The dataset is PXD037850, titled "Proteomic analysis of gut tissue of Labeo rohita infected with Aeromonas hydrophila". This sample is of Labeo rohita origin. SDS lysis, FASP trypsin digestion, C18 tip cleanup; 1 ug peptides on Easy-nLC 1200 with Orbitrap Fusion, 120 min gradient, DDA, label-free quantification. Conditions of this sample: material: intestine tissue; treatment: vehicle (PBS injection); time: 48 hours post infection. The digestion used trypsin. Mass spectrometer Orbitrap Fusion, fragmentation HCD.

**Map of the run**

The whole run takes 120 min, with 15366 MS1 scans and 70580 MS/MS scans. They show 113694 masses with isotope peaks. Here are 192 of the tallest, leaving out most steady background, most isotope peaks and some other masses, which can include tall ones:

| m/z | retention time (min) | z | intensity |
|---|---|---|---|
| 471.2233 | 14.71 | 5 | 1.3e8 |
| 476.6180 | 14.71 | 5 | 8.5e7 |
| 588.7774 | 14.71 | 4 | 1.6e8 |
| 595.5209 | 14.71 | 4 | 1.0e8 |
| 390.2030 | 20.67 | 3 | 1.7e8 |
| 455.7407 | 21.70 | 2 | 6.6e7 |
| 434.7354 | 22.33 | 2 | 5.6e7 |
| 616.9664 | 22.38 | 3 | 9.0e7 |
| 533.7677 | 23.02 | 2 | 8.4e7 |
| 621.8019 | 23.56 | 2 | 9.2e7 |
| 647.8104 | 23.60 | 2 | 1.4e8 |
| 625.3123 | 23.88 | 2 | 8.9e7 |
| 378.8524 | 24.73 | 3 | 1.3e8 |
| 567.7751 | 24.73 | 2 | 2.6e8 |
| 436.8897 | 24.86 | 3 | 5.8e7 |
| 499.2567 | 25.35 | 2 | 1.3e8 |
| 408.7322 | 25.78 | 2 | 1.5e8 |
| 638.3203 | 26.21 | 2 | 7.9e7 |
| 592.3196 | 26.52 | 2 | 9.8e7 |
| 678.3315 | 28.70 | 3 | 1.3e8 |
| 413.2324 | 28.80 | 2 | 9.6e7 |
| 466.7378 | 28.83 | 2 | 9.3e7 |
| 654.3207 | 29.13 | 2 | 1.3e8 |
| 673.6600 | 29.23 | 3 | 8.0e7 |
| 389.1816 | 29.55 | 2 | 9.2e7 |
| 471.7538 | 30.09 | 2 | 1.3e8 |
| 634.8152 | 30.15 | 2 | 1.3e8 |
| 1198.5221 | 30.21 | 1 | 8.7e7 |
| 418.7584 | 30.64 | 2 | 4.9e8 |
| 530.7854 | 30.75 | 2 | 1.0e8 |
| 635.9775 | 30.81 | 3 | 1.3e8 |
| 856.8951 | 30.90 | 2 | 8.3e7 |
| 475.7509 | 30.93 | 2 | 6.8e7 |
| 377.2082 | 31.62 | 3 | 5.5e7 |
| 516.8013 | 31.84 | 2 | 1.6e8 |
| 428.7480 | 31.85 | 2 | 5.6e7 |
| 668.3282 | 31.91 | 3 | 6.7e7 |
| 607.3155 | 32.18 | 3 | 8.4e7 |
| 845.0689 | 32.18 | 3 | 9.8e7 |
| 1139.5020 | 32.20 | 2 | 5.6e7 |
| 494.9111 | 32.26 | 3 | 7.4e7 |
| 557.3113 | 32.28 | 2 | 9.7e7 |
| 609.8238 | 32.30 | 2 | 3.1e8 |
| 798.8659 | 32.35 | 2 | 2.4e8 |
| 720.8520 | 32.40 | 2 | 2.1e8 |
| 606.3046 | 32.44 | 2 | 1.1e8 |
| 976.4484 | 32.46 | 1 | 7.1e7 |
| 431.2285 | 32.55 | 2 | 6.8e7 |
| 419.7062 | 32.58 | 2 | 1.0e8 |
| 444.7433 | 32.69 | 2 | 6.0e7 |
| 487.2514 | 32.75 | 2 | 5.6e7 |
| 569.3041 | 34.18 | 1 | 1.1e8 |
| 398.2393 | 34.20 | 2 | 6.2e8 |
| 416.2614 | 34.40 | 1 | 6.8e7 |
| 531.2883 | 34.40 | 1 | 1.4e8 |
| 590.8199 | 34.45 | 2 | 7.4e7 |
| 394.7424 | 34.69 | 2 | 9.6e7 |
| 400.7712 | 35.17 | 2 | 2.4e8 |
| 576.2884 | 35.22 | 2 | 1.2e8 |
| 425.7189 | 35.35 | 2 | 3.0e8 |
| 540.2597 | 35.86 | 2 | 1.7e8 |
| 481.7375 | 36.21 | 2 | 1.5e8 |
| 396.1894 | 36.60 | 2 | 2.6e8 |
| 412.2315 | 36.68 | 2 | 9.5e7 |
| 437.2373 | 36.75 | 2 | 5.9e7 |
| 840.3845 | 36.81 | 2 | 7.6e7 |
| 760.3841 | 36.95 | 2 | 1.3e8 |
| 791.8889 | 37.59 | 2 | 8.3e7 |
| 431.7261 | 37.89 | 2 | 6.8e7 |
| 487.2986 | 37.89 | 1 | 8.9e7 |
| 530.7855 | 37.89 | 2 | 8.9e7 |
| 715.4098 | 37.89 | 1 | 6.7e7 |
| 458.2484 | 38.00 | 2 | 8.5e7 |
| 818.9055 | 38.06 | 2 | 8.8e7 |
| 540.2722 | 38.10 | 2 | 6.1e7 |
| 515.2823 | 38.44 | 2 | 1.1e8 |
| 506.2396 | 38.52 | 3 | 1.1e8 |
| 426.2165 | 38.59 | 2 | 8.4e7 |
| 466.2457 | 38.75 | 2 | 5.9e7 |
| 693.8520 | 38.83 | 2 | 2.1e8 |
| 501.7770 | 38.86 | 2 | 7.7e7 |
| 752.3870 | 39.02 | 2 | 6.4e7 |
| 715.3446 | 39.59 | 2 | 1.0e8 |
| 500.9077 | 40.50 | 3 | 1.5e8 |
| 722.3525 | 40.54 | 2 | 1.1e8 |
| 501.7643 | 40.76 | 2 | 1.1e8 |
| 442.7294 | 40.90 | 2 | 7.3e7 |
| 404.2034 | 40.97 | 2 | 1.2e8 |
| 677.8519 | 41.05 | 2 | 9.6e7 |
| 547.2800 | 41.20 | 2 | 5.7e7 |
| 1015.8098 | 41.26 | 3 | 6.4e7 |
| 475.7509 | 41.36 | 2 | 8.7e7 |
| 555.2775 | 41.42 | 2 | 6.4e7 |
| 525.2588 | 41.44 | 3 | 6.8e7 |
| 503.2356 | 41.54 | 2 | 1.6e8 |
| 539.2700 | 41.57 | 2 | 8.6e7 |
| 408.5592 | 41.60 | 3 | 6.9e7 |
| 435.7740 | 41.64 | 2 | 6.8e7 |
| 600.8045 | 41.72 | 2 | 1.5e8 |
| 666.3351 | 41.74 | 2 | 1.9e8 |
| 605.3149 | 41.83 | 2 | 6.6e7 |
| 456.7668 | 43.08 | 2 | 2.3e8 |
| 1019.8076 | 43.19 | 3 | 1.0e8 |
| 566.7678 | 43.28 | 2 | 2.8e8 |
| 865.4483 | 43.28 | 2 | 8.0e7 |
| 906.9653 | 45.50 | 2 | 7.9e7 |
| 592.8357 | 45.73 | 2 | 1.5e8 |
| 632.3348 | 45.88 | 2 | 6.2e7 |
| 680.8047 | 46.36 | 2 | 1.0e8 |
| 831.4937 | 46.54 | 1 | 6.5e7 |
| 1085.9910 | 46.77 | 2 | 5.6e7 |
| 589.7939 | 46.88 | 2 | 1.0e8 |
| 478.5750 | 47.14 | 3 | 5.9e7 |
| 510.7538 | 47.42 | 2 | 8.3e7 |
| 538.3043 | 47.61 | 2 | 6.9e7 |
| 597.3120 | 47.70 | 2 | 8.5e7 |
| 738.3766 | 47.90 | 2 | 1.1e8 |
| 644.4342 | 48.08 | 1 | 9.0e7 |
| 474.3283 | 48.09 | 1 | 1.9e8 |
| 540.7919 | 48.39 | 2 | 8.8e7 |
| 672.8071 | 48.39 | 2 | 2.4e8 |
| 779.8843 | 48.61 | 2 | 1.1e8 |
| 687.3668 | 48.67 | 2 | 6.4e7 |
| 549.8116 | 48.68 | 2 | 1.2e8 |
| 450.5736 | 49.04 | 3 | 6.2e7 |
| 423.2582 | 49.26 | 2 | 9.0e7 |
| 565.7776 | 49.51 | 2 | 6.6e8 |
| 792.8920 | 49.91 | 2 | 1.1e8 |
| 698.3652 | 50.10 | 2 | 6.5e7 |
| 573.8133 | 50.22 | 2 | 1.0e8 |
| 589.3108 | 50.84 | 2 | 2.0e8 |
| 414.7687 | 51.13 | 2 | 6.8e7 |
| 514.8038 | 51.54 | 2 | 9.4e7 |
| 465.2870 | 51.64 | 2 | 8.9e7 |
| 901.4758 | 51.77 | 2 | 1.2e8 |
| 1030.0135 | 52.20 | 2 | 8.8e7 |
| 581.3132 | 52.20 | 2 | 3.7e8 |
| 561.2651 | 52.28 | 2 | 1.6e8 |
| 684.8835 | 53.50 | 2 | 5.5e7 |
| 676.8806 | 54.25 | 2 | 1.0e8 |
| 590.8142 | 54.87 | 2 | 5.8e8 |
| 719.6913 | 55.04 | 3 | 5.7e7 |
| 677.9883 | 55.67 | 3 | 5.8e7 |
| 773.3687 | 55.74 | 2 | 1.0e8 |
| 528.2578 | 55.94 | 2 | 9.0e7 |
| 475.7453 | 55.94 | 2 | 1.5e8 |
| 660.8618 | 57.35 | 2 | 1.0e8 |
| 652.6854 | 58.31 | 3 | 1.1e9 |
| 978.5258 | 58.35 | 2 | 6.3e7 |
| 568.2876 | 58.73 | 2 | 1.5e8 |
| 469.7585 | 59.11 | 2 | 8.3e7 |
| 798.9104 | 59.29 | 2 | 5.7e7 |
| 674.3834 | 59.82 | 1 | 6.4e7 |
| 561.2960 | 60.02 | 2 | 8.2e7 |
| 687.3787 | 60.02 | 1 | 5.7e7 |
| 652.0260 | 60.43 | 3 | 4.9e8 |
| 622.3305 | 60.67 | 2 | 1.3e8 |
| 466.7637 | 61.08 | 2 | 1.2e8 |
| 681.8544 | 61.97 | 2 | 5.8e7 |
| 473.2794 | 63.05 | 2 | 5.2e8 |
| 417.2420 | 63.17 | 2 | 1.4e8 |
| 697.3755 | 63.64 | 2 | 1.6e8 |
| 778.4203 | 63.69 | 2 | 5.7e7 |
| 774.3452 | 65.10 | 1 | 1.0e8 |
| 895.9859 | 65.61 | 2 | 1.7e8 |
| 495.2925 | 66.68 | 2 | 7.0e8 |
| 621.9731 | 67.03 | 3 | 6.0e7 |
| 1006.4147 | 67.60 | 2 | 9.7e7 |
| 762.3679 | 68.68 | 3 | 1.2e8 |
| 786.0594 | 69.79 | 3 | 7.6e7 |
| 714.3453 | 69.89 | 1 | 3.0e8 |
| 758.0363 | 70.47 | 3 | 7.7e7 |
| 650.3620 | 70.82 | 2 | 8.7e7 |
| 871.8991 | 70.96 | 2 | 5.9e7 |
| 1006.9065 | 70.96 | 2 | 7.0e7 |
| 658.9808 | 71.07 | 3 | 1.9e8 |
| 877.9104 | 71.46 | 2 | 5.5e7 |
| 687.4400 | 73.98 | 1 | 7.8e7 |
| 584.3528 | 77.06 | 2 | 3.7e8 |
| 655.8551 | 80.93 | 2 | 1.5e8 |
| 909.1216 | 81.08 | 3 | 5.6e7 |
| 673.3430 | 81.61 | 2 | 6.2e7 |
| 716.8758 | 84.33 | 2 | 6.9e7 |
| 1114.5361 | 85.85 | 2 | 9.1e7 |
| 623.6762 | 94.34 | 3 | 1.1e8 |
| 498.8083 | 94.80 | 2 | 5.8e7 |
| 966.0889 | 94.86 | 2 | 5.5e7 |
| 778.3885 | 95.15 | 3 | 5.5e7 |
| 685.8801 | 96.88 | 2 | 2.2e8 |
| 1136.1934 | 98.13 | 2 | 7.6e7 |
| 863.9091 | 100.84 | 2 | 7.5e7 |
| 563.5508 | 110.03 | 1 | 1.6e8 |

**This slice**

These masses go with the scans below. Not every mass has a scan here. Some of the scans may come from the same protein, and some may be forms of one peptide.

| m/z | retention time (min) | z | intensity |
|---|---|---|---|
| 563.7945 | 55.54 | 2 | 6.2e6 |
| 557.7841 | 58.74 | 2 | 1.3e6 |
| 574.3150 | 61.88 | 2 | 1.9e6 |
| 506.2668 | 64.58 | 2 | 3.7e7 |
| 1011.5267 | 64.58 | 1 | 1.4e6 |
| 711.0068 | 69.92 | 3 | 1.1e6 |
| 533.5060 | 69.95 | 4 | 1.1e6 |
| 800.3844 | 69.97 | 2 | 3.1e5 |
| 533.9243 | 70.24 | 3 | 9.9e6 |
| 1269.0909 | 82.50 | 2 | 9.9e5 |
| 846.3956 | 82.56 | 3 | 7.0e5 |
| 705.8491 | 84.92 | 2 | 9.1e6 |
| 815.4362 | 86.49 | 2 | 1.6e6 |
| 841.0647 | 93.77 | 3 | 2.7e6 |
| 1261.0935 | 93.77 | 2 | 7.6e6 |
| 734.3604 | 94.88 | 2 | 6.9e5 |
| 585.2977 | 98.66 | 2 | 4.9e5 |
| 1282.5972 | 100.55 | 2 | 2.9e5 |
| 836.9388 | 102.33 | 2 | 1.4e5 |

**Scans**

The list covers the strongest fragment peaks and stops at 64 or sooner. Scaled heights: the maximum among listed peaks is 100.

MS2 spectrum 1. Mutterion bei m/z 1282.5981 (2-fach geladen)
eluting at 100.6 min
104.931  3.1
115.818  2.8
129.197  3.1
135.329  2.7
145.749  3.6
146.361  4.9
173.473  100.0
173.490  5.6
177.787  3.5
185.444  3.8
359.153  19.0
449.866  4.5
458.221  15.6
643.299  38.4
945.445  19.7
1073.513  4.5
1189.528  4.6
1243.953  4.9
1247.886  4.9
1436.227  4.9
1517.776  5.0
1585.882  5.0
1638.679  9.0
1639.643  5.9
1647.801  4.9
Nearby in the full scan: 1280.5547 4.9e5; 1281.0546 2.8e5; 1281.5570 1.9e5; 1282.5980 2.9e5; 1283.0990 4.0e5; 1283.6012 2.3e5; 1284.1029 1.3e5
Peptide: [Carbamyl]-SIDVNAIGIGDMFDQPEENESLK, probability 0.40 or anything else, probability 0.60
Fragment ions:
359.153	b3
458.221	b4
643.299	b6
945.445	y8
1638.679	y14

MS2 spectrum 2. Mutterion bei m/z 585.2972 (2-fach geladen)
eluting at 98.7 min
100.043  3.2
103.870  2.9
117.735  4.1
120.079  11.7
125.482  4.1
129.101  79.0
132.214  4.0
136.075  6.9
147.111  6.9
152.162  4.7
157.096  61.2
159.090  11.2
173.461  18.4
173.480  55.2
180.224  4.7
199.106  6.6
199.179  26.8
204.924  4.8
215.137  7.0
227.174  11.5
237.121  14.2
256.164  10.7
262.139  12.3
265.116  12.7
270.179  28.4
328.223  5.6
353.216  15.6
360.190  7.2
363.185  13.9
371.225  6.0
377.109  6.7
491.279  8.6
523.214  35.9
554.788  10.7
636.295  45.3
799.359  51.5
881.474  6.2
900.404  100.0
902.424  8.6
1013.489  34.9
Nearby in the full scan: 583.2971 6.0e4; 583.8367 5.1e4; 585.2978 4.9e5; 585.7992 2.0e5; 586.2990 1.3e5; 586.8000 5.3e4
Peptide: [Carbamyl]-LLTYLC[Carbamidomethyl]TDK, probability 0.90
Fragment ions:
129.101	a1
136.075	immonium Y
147.111	y1
157.096	b1
215.137	int LT
237.121	int TY-CO
262.139	y2
265.116	int TY
270.179	b2
353.216	b3-H2O
363.185	y3
371.225	b3
377.109	int C[Carbamidomethyl]TD
491.279	int LTYL
523.214	y4
636.295	y5
799.359	y6
900.404	y7
1013.489	y8

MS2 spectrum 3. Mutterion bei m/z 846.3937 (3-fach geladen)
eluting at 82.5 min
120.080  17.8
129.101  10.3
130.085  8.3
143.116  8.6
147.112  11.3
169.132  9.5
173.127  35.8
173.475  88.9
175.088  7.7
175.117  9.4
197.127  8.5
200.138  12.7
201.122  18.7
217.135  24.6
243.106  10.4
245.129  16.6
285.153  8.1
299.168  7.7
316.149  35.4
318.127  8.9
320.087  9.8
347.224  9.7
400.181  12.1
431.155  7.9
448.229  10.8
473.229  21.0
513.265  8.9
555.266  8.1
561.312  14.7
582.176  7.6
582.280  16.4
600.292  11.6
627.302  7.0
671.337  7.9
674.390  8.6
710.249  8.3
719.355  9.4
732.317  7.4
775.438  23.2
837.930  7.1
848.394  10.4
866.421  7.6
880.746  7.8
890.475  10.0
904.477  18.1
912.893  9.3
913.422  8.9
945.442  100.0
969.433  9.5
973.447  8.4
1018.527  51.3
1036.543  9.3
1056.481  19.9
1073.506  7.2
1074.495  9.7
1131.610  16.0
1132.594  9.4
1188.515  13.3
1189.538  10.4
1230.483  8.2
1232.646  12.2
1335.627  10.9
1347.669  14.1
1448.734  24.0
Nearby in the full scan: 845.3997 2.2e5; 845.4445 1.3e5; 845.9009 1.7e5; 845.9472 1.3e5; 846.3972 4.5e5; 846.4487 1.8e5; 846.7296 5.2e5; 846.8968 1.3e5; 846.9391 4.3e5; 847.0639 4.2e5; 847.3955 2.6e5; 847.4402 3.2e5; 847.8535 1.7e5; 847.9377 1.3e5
Peptide: SIDVNAIGIGDM[Oxidation]FDQPEENESLK, probability 0.99
Fragment ions:
120.080	immonium F
129.101	y1-H2O
130.085	y1-NH3
147.112	y1
173.127	a2
201.122	b2
285.153	int VNA
299.168	int NAI
316.149	b3
320.087	int GDM[Oxidation]
347.224	y3
400.181	int DVNA
473.229	y8++
582.280	b6-H2O
600.292	b6
719.355	y6
848.394	y7
912.893	y16++
945.442	y8
969.433	y17++
1056.481	y9-NH3
1073.506	y9
1188.515	y10
Probable second peptide in the scan: LMTDTINETILLC[Carbamidomethyl]R [z=2] - y1 175.117, b2 245.129, y3 448.229, y4 561.312, y6 775.438, y8 1018.527, y9 1131.610, y12 1448.734

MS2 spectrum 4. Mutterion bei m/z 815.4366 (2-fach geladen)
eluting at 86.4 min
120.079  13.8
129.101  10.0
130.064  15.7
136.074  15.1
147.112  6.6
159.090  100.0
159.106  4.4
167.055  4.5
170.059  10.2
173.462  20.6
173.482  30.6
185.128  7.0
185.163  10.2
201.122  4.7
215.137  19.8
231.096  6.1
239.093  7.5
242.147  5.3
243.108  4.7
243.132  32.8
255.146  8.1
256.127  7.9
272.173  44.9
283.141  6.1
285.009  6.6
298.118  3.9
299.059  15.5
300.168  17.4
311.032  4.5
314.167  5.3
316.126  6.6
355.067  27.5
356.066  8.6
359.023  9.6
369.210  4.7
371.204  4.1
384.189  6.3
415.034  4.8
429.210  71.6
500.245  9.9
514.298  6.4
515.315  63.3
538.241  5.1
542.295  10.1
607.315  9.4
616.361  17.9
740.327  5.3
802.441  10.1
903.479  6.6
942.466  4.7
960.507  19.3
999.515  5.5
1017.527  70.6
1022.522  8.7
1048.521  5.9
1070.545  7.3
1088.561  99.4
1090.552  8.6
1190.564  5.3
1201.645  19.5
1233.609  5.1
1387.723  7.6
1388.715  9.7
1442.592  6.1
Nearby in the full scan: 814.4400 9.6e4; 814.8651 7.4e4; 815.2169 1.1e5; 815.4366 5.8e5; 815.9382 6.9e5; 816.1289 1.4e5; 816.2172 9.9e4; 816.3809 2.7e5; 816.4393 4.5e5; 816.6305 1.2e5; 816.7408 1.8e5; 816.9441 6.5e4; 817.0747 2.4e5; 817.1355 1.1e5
Peptide: LEWIAGGTWTPSALK, probability 0.99
Fragment ions:
129.101	y1-H2O
147.112	y1
159.090	immonium W
185.128	int IA
215.137	a2
242.147	int IAG
243.132	b2
256.127	int PSA
272.173	int WI-CO
298.118	int EW-H2O
300.168	int WI
316.126	int EW
369.210	int PSAL
371.204	int WIA
429.210	b3
500.245	int EWIA
514.298	a4
515.315	y5
542.295	b4
616.361	y6
802.441	y7
903.479	y8
960.507	y9
999.515	y10-H2O
1017.527	y10
1070.545	y11-H2O
1088.561	y11
1201.645	y12
1387.723	y13
1388.715	y13 M+1

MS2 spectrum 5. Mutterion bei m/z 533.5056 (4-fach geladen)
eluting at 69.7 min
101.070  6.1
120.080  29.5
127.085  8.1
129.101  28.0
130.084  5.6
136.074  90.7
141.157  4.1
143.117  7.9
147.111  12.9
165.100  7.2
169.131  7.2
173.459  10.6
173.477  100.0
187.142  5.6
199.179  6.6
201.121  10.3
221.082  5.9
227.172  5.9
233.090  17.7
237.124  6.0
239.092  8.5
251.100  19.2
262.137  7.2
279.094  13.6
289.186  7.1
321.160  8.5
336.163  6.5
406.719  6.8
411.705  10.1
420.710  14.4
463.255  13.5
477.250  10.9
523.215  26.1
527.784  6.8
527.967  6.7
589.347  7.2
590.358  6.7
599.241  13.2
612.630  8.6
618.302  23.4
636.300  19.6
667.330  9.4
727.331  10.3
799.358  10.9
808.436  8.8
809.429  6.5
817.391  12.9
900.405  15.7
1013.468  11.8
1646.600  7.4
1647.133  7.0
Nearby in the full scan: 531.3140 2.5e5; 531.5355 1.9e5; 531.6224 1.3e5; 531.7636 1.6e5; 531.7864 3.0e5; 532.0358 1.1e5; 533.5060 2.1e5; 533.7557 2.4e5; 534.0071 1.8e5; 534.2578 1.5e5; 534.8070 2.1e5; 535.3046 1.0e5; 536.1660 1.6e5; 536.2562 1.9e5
Relative to scan 2, the neutral mass is about 961.41 Da heavier. Recurring here: scan 2's y1, y2, y4, y5, y6 and y7.
Peptide: YDPRDDDKLLTYLC[Carbamidomethyl]TDK, probability 0.90
Fragment ions:
129.101	y1-H2O
130.084	y1-NH3
136.074	immonium Y
147.111	y1
251.100	a2
262.137	y2
279.094	b2
523.215	y4
618.302	y15+++
636.300	y5
727.331	int PRDDDK
799.358	y6
900.405	y7

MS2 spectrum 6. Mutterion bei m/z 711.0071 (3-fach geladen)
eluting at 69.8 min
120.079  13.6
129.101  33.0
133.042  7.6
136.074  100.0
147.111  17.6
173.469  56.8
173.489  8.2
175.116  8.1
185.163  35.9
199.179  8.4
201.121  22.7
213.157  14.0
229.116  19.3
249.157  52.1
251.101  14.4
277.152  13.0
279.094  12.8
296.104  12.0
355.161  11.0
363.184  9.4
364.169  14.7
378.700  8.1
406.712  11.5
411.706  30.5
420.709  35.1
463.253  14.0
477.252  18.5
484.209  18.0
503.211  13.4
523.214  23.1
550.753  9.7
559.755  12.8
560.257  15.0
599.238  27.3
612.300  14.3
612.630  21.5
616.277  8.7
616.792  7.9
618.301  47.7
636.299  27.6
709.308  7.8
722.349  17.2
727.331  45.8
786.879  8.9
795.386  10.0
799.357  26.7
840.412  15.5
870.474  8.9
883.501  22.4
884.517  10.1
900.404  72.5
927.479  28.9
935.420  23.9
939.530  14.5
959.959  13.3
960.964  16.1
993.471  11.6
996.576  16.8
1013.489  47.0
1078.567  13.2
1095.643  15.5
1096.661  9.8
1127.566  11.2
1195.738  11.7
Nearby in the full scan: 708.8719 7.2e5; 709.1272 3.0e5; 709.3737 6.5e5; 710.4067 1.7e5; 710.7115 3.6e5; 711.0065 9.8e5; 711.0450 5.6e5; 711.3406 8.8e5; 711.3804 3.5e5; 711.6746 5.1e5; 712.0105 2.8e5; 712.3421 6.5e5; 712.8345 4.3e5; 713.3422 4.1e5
Same neutral mass as scan 5, at another charge and at about the same time. Shared peaks include scan 5's b2, y1, y4, y5, y6, y7 and y15+++.
Peptide: YDPRDDDKLLTYLC[Carbamidomethyl]TDK, probability 0.99
Fragment ions:
129.101	y1-H2O
133.042	immonium C(cam)
136.074	immonium Y
147.111	y1
251.101	a2
279.094	b2
363.184	y3
484.209	int DPRD
503.211	b8++
523.214	y4
550.753	b9-H2O++
559.755	b9++
560.257	b9++ M+1
599.238	int PRDDD
618.301	y15+++
636.299	y5
727.331	int PRDDDK
799.357	y6
900.404	y7
935.420	b15++
1013.489	y8

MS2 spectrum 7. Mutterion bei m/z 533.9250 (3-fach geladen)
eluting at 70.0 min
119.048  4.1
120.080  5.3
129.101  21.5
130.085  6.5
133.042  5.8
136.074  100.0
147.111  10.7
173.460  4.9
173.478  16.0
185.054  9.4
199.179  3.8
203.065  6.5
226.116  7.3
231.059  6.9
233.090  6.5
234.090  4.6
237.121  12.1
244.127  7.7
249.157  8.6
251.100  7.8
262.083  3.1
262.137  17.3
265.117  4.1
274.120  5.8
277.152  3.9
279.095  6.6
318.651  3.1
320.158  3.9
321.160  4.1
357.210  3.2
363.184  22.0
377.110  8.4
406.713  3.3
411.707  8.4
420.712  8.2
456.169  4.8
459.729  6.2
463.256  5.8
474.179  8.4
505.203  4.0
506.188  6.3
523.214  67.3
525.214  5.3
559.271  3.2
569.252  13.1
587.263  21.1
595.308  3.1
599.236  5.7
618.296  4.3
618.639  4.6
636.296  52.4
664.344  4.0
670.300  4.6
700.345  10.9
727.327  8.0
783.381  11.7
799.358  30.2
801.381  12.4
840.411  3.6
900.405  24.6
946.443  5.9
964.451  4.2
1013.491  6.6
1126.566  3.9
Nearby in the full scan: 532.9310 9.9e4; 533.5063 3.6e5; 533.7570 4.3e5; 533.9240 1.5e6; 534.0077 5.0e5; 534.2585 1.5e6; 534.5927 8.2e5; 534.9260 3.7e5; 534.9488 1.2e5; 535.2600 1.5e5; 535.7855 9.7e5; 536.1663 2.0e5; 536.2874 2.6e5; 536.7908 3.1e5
Compared with scan 5, this peptide measures about 531.24 Da lighter. Recurring here: scan 5's y1, y2, y4, y5, y6 and y7.
Peptide: DDDKLLTYLC[Carbamidomethyl]TDK, probability 0.99
Fragment ions:
129.101	y1-H2O
130.085	y1-NH3
133.042	immonium C(cam)
136.074	immonium Y
147.111	y1
203.065	a2
231.059	b2
234.090	int C[Carbamidomethyl]T-CO
237.121	int TY-CO
244.127	y2-H2O
249.157	int YL-CO
262.083	int C[Carbamidomethyl]T
262.137	y2
265.117	int TY
274.120	int LC[Carbamidomethyl]
277.152	int YL
318.651	y5++
357.210	int DKL
363.184	y3
377.110	int C[Carbamidomethyl]TD
456.169	b4-H2O
474.179	b4
505.203	y4-H2O
506.188	y4-NH3
523.214	y4
559.271	a5
569.252	b5-H2O
587.263	b5
636.296	y5
700.345	b6
727.327	b12++
783.381	b7-H2O
799.358	y6
900.405	y7
946.443	b8-H2O
964.451	b8
1013.491	y8
1126.566	y9

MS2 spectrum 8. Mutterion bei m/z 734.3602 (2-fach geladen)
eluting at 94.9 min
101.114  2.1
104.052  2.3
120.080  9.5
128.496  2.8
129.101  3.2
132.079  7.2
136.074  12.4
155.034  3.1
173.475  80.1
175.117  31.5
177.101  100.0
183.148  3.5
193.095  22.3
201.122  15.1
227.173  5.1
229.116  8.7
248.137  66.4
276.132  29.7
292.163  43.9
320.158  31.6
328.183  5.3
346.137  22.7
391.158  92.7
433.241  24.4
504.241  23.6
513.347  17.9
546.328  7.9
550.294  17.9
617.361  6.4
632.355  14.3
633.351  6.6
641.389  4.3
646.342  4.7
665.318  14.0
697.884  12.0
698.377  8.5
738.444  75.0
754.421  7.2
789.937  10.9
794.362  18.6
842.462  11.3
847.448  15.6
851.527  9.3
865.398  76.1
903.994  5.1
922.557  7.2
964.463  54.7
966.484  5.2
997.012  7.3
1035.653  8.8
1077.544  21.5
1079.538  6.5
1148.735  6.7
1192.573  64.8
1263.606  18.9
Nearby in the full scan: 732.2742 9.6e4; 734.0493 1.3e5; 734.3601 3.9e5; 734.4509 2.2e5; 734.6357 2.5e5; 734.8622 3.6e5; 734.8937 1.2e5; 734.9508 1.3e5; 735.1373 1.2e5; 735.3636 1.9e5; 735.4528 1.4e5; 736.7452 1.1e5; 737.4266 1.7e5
Peptide: [Carbamidomethyl]-FADLVAEDFIDR, probability 0.85 or anything else, probability 0.15
Fragment ions:
120.080	immonium F
175.117	y1
177.101	a1
201.122	int DL-CO
229.116	int DL
248.137	a2
276.132	b2
328.183	int DLV
391.158	b3
504.241	b4
550.294	y4
665.318	y5
794.362	y6
865.398	y7
964.463	y8
1077.544	y9
1192.573	y10
1263.606	y11

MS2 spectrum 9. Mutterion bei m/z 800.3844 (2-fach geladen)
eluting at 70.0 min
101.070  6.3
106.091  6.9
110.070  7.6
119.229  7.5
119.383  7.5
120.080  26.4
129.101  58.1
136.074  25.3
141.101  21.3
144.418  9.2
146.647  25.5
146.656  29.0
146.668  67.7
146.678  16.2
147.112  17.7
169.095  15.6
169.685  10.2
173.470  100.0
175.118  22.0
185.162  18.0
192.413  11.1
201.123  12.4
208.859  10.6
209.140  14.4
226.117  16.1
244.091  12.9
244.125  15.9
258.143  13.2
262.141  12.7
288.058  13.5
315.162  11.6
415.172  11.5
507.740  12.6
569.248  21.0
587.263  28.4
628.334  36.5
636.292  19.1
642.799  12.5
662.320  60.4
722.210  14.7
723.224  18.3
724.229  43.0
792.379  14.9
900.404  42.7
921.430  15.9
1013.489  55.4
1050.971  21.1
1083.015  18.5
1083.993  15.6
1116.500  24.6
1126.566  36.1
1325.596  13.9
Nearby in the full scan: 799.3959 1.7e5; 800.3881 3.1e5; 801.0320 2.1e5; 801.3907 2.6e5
Same neutral mass as scan 7, in a different charge state and at about the same time. Recurring here: that scan's b5, y1, y2, y5, y7, y8 and y9.
Peptide: DDDKLLTYLC[Carbamidomethyl]TDK, probability 0.99
Fragment ions:
129.101	y1-H2O
136.074	immonium Y
147.112	y1
244.125	y2-H2O
262.141	y2
569.248	b5-H2O
587.263	b5
636.292	y5
900.404	y7
1013.489	y8
1126.566	y9

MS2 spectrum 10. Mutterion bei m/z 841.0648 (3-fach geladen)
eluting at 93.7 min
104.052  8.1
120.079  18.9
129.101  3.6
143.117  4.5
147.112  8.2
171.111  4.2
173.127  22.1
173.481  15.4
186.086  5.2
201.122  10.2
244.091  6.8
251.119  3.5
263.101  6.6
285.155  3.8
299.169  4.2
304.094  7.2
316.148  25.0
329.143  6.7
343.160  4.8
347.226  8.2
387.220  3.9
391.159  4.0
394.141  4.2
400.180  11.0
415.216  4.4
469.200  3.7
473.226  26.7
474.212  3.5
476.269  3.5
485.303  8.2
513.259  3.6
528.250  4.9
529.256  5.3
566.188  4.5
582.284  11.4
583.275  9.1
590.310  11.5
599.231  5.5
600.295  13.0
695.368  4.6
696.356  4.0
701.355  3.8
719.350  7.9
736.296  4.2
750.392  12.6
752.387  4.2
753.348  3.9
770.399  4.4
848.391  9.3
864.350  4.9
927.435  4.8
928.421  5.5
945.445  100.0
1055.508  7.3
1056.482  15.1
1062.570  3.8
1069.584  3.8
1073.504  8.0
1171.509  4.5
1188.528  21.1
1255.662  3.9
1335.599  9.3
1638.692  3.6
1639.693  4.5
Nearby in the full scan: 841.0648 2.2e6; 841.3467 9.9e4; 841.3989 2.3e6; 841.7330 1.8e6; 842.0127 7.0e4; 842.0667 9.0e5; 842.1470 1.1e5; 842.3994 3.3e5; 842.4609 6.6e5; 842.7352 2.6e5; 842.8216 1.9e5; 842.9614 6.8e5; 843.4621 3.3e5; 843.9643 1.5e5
Against scan 3, this peptide measures about 15.99 Da lighter. Recurring here: scan 3's y1, y3, y6, y7, y8, y8++, y9 and y10.
Peptide: SIDVNAIGIGDMFDQPEENESLK, probability 0.99
Fragment ions:
104.052	immonium M
120.079	immonium F
129.101	y1-H2O
143.117	int IG-CO
147.112	y1
171.111	int IG
173.127	a2
186.086	int NA
201.122	b2
244.091	int DQ
263.101	int FD
285.155	int VNA
299.169	int NAI
304.094	int GDM
316.148	b3
329.143	int DVN
343.160	int GIGD
347.226	y3
387.220	a4
391.159	int FDQ
394.141	int DMF
400.180	int DVNA
415.216	b4
473.226	y8++
476.269	y4
528.250	y9-H2O++
529.256	b5
582.284	b6-H2O
590.310	y5
599.231	int PEENE
600.295	b6
695.368	b7-H2O
696.356	b7-NH3
719.350	y6
752.387	b8-H2O
770.399	b8
848.391	y7
927.435	y8-H2O
928.421	y8-NH3
945.445	y8
1056.482	y9-NH3
1073.504	y9
1171.509	y10-NH3
1188.528	y10
1335.599	y11
1638.692	y14
1639.693	y14 M+1

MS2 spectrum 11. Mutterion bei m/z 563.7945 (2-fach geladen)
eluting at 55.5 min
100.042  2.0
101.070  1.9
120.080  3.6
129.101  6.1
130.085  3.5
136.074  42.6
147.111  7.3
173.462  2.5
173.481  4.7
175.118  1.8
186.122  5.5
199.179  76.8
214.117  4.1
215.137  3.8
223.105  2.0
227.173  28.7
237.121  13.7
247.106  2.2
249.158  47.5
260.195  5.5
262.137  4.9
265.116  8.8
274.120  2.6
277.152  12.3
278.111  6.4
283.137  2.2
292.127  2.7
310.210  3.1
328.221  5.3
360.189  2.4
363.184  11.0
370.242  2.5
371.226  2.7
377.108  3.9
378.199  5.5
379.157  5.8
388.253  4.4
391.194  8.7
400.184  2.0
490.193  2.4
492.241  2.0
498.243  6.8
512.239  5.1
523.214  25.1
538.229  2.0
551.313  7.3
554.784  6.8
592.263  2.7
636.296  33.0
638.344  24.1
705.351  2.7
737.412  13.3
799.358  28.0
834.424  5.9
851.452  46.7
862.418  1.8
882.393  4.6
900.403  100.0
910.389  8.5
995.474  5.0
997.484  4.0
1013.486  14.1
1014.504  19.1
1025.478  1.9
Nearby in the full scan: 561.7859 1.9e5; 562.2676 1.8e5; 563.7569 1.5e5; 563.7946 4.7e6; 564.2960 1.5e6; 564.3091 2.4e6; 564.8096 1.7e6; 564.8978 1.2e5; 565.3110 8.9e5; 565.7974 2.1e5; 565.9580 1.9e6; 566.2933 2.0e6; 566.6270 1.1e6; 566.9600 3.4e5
Relative to scan 2, this peptide measures about 43.01 Da lighter. Shared peaks include scan 2's y1, y2, y3, y4, y5, y6, y7 and y8. Moved by the same mass: scan 2's b2 to 227.173, b3 to 328.221.
Peptide: LLTYLC[Carbamidomethyl]TDK, probability 0.99
Fragment ions:
129.101	y1-H2O
130.085	y1-NH3
136.074	immonium Y
147.111	y1
199.179	a2
215.137	int LT
227.173	b2
237.121	int TY-CO
247.106	int TY-H2O
262.137	y2
265.116	int TY
274.120	int LC[Carbamidomethyl]
310.210	b3-H2O
328.221	b3
360.189	int LTY-H2O
363.184	y3
377.108	int C[Carbamidomethyl]TD
378.199	int LTY
400.184	y6++
490.193	int LC[Carbamidomethyl]TD
498.243	y8-H2O++
523.214	y4
538.229	int TYLC[Carbamidomethyl]
554.784	p-H2O++
636.296	y5
799.358	y6
882.393	y7-H2O
900.403	y7
995.474	y8-H2O
1013.486	y8
Probable second peptide in the scan: LYNVSYQLK [z=2] - y2 260.195, b2 277.152, y3 388.253, b3 391.194, y4 551.313, y5 638.344, y6 737.412, y7 851.452

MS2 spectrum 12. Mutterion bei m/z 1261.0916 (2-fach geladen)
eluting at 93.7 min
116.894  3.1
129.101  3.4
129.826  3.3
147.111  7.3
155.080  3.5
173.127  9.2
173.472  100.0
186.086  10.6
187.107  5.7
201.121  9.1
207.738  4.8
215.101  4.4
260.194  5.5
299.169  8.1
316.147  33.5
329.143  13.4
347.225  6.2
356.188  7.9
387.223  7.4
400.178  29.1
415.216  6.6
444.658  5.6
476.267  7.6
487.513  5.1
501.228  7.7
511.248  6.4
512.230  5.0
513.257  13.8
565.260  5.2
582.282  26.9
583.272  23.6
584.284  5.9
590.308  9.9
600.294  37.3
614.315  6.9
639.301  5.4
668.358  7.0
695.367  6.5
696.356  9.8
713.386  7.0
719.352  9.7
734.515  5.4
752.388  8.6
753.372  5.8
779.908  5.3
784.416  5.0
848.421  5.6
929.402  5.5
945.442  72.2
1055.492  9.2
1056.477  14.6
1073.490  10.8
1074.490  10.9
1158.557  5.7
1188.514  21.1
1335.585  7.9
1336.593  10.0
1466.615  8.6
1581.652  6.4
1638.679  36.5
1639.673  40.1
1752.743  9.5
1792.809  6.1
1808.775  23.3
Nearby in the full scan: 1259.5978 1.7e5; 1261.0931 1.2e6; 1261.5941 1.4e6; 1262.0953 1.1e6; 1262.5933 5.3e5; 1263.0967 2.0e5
The same neutral mass as scan 10, at another charge and at about the same time. The peaks in common include scan 10's y4, y5, y6, y8, y9, y10, y11 and y14.
Peptide: SIDVNAIGIGDMFDQPEENESLK, probability 0.99
Fragment ions:
129.101	y1-H2O
147.111	y1
173.127	a2
186.086	int NA
187.107	int DV-CO
201.121	b2
215.101	int DV
260.194	y2
299.169	int NAI
316.147	b3
329.143	int DVN
347.225	y3
356.188	int NAIG
400.178	int DVNA
415.216	b4
476.267	y4
511.248	b5-H2O
512.230	b5-NH3
582.282	b6-H2O
583.272	b6-NH3
590.308	y5
600.294	b6
695.367	b7-H2O
696.356	b7-NH3
713.386	b7
719.352	y6
752.388	b8-H2O
753.372	b8-NH3
945.442	y8
1055.492	y9-H2O
1056.477	y9-NH3
1073.490	y9
1074.490	y9 M+1
1188.514	y10
1335.585	y11
1336.593	y11 M+1
1466.615	y12
1581.652	y13
1638.679	y14
1639.673	y14 M+1
1808.775	y16

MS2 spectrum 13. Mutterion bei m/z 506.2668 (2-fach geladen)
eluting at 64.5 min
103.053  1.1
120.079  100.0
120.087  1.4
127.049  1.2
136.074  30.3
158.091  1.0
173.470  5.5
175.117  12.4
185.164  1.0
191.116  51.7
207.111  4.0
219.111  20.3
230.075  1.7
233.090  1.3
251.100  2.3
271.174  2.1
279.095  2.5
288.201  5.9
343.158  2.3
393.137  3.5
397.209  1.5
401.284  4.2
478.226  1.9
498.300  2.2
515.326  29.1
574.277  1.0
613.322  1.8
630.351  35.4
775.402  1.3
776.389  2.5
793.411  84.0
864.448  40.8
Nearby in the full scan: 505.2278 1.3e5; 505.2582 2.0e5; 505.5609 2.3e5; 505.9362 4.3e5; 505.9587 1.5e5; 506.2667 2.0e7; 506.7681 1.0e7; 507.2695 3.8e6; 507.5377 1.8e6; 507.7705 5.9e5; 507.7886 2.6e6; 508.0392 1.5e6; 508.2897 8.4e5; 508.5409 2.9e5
Peptide: FAYDNLIR, probability 0.99
Fragment ions:
120.079	immonium F
136.074	immonium Y
158.091	y1-NH3
175.117	y1
191.116	a2
219.111	b2
230.075	int DN
251.100	int YD-CO
271.174	y2-NH3
279.095	int YD
288.201	y2
343.158	int DNL
393.137	int YDN
397.209	y6++
401.284	y3
498.300	y4-NH3
515.326	y4
613.322	y5-NH3
630.351	y5
775.402	y6-H2O
776.389	y6-NH3
793.411	y6
864.448	y7

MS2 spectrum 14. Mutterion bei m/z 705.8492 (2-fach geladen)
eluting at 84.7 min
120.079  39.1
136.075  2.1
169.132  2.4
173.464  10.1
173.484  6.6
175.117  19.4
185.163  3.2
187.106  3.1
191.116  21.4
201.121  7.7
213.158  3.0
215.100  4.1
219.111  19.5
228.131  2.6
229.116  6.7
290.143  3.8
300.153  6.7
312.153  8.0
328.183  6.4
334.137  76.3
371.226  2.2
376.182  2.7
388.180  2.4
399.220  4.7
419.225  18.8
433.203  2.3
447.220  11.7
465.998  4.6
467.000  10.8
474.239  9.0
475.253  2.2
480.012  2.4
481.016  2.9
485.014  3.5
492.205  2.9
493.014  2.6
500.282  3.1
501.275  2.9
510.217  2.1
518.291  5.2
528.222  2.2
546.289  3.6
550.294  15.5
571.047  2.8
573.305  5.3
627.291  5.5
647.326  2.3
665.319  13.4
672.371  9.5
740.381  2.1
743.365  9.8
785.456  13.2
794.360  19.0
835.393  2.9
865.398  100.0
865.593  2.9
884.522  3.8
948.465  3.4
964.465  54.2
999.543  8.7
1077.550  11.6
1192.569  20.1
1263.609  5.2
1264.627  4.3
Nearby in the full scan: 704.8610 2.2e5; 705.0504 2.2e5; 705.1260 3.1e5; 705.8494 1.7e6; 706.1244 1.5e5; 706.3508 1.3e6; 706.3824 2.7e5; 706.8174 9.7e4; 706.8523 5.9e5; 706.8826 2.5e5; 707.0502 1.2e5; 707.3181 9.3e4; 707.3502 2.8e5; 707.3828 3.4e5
Relative to scan 8, this peptide measures about 57.02 Da lighter. The peaks in common include that scan's y4, y5, y6, y7, y8, y9, y10 and y11. Moved by the same mass: scan 8's b2 to 219.111, b3 to 334.137, b4 to 447.220.
Peptide: FADLVAEDFIDR, probability 0.99
Fragment ions:
120.079	immonium F
175.117	y1
185.163	int LV-CO
191.116	a2
201.121	int DL-CO
213.158	int LV
219.111	b2
229.116	int DL
290.143	y2
300.153	int ADL
328.183	int DLV
334.137	b3
376.182	int DFI
399.220	int ADLV
419.225	a4
433.203	y7++
447.220	b4
518.291	a5
546.289	b5
550.294	y4
665.319	y5
794.360	y6
865.398	y7
964.465	y8
1077.550	y9
1192.569	y10
1263.609	y11

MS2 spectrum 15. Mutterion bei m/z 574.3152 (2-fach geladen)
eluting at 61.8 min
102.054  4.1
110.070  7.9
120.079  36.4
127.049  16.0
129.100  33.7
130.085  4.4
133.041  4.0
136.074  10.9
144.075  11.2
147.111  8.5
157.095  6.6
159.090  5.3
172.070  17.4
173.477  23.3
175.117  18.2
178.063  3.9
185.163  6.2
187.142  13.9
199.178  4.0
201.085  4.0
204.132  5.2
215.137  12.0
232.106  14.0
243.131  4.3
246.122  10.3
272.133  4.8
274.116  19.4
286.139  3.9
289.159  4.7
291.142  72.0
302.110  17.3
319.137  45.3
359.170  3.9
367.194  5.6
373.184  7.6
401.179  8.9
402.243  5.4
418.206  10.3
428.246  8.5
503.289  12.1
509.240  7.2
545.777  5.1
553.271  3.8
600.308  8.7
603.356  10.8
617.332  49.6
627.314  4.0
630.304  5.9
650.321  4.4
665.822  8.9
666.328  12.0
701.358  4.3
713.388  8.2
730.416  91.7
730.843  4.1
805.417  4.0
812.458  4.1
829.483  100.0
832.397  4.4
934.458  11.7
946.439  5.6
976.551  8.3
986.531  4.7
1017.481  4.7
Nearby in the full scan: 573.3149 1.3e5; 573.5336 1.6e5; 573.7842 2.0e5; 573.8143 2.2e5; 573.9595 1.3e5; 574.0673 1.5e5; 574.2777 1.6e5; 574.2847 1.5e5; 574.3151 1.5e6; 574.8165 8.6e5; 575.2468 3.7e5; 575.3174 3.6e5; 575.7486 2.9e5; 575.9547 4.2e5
Peptide: [Carbamidomethyl]-NFVINTINR, probability 0.80 or anything else, probability 0.20
Fragment ions:
120.079	immonium F
144.075	a1
172.070	b1
175.117	y1
187.142	int TI-CO
215.137	int TI
272.133	y2-NH3
289.159	y2
291.142	a2
302.110	b2-NH3
319.137	b2
401.179	b3-NH3
402.243	y3
418.206	b3
428.246	int VINT
503.289	y4
600.308	y5-NH3
617.332	y5
627.314	b5-H2O
713.388	y6-NH3
730.416	y6
812.458	y7-NH3
829.483	y7
976.551	y8

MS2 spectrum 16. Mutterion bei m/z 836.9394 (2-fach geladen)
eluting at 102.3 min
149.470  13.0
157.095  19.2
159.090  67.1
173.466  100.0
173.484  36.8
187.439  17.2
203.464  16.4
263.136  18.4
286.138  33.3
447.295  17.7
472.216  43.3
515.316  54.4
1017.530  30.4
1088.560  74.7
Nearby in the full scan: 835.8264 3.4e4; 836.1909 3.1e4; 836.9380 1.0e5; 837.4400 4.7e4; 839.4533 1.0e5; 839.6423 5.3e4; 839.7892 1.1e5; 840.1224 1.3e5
Peptide: [Carbamyl]-LEWIAGGTWTPSALK, probability 0.40 or anything else, probability 0.60
Fragment ions:
157.095	b1
159.090	immonium W
286.138	b2
472.216	b3
515.316	y5
1017.530	y10
1088.560	y11

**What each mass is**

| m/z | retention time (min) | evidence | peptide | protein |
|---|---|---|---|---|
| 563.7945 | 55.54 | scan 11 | LLTYLC[Carbamidomethyl]TDK | Phosphorylase b kinase regulatory subunit (A0A498NR97) |
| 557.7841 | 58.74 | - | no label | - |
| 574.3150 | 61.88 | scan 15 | [Carbamidomethyl]-NFVINTINR (uncertain) | Phosphorylase b kinase regulatory subunit (A0A498NR97), if the peptide is right |
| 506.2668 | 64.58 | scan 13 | FAYDNLIR | Phosphorylase b kinase regulatory subunit (A0A498NR97) |
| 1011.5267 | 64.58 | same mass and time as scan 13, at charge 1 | FAYDNLIR | Phosphorylase b kinase regulatory subunit (A0A498NR97) |
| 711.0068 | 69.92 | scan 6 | YDPRDDDKLLTYLC[Carbamidomethyl]TDK | Phosphorylase b kinase regulatory subunit (A0A498NR97) |
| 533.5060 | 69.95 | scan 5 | YDPRDDDKLLTYLC[Carbamidomethyl]TDK | Phosphorylase b kinase regulatory subunit (A0A498NR97) |
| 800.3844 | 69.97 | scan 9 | DDDKLLTYLC[Carbamidomethyl]TDK | Phosphorylase b kinase regulatory subunit (A0A498NR97) |
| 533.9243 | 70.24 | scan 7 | DDDKLLTYLC[Carbamidomethyl]TDK | Phosphorylase b kinase regulatory subunit (A0A498NR97) |
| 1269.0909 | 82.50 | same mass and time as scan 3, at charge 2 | SIDVNAIGIGDM[Oxidation]FDQPEENESLK | Phosphorylase b kinase regulatory subunit (A0A498NR97) |
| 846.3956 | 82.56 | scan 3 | SIDVNAIGIGDM[Oxidation]FDQPEENESLK | Phosphorylase b kinase regulatory subunit (A0A498NR97) |
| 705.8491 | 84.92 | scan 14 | FADLVAEDFIDR | Phosphorylase b kinase regulatory subunit (A0A498NR97) |
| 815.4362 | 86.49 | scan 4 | LEWIAGGTWTPSALK | Phosphorylase b kinase regulatory subunit (A0A498NR97) |
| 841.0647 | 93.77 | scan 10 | SIDVNAIGIGDMFDQPEENESLK | Phosphorylase b kinase regulatory subunit (A0A498NR97) |
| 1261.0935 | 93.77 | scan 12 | SIDVNAIGIGDMFDQPEENESLK | Phosphorylase b kinase regulatory subunit (A0A498NR97) |
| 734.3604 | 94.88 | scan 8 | [Carbamidomethyl]-FADLVAEDFIDR | Phosphorylase b kinase regulatory subunit (A0A498NR97) |
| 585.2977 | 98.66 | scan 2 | [Carbamyl]-LLTYLC[Carbamidomethyl]TDK | Phosphorylase b kinase regulatory subunit (A0A498NR97) |
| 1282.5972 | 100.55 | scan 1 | [Carbamyl]-SIDVNAIGIGDMFDQPEENESLK (only a guess) | Phosphorylase b kinase regulatory subunit (A0A498NR97), if the peptide is right |
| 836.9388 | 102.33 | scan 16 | [Carbamyl]-LEWIAGGTWTPSALK (only a guess) | Phosphorylase b kinase regulatory subunit (A0A498NR97), if the peptide is right |

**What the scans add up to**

- Scans 2, 3, 4, 5, 6, 7, 8, 9, 10, 11, 12, 13 and 14: 7 peptides of Phosphorylase b kinase regulatory subunit (ROHU_015029, A0A498NR97). These scans cover residues 668-690, 709-748 and 764-775 of its 1995 residues. Scans 1, 15 and 16 may belong here too.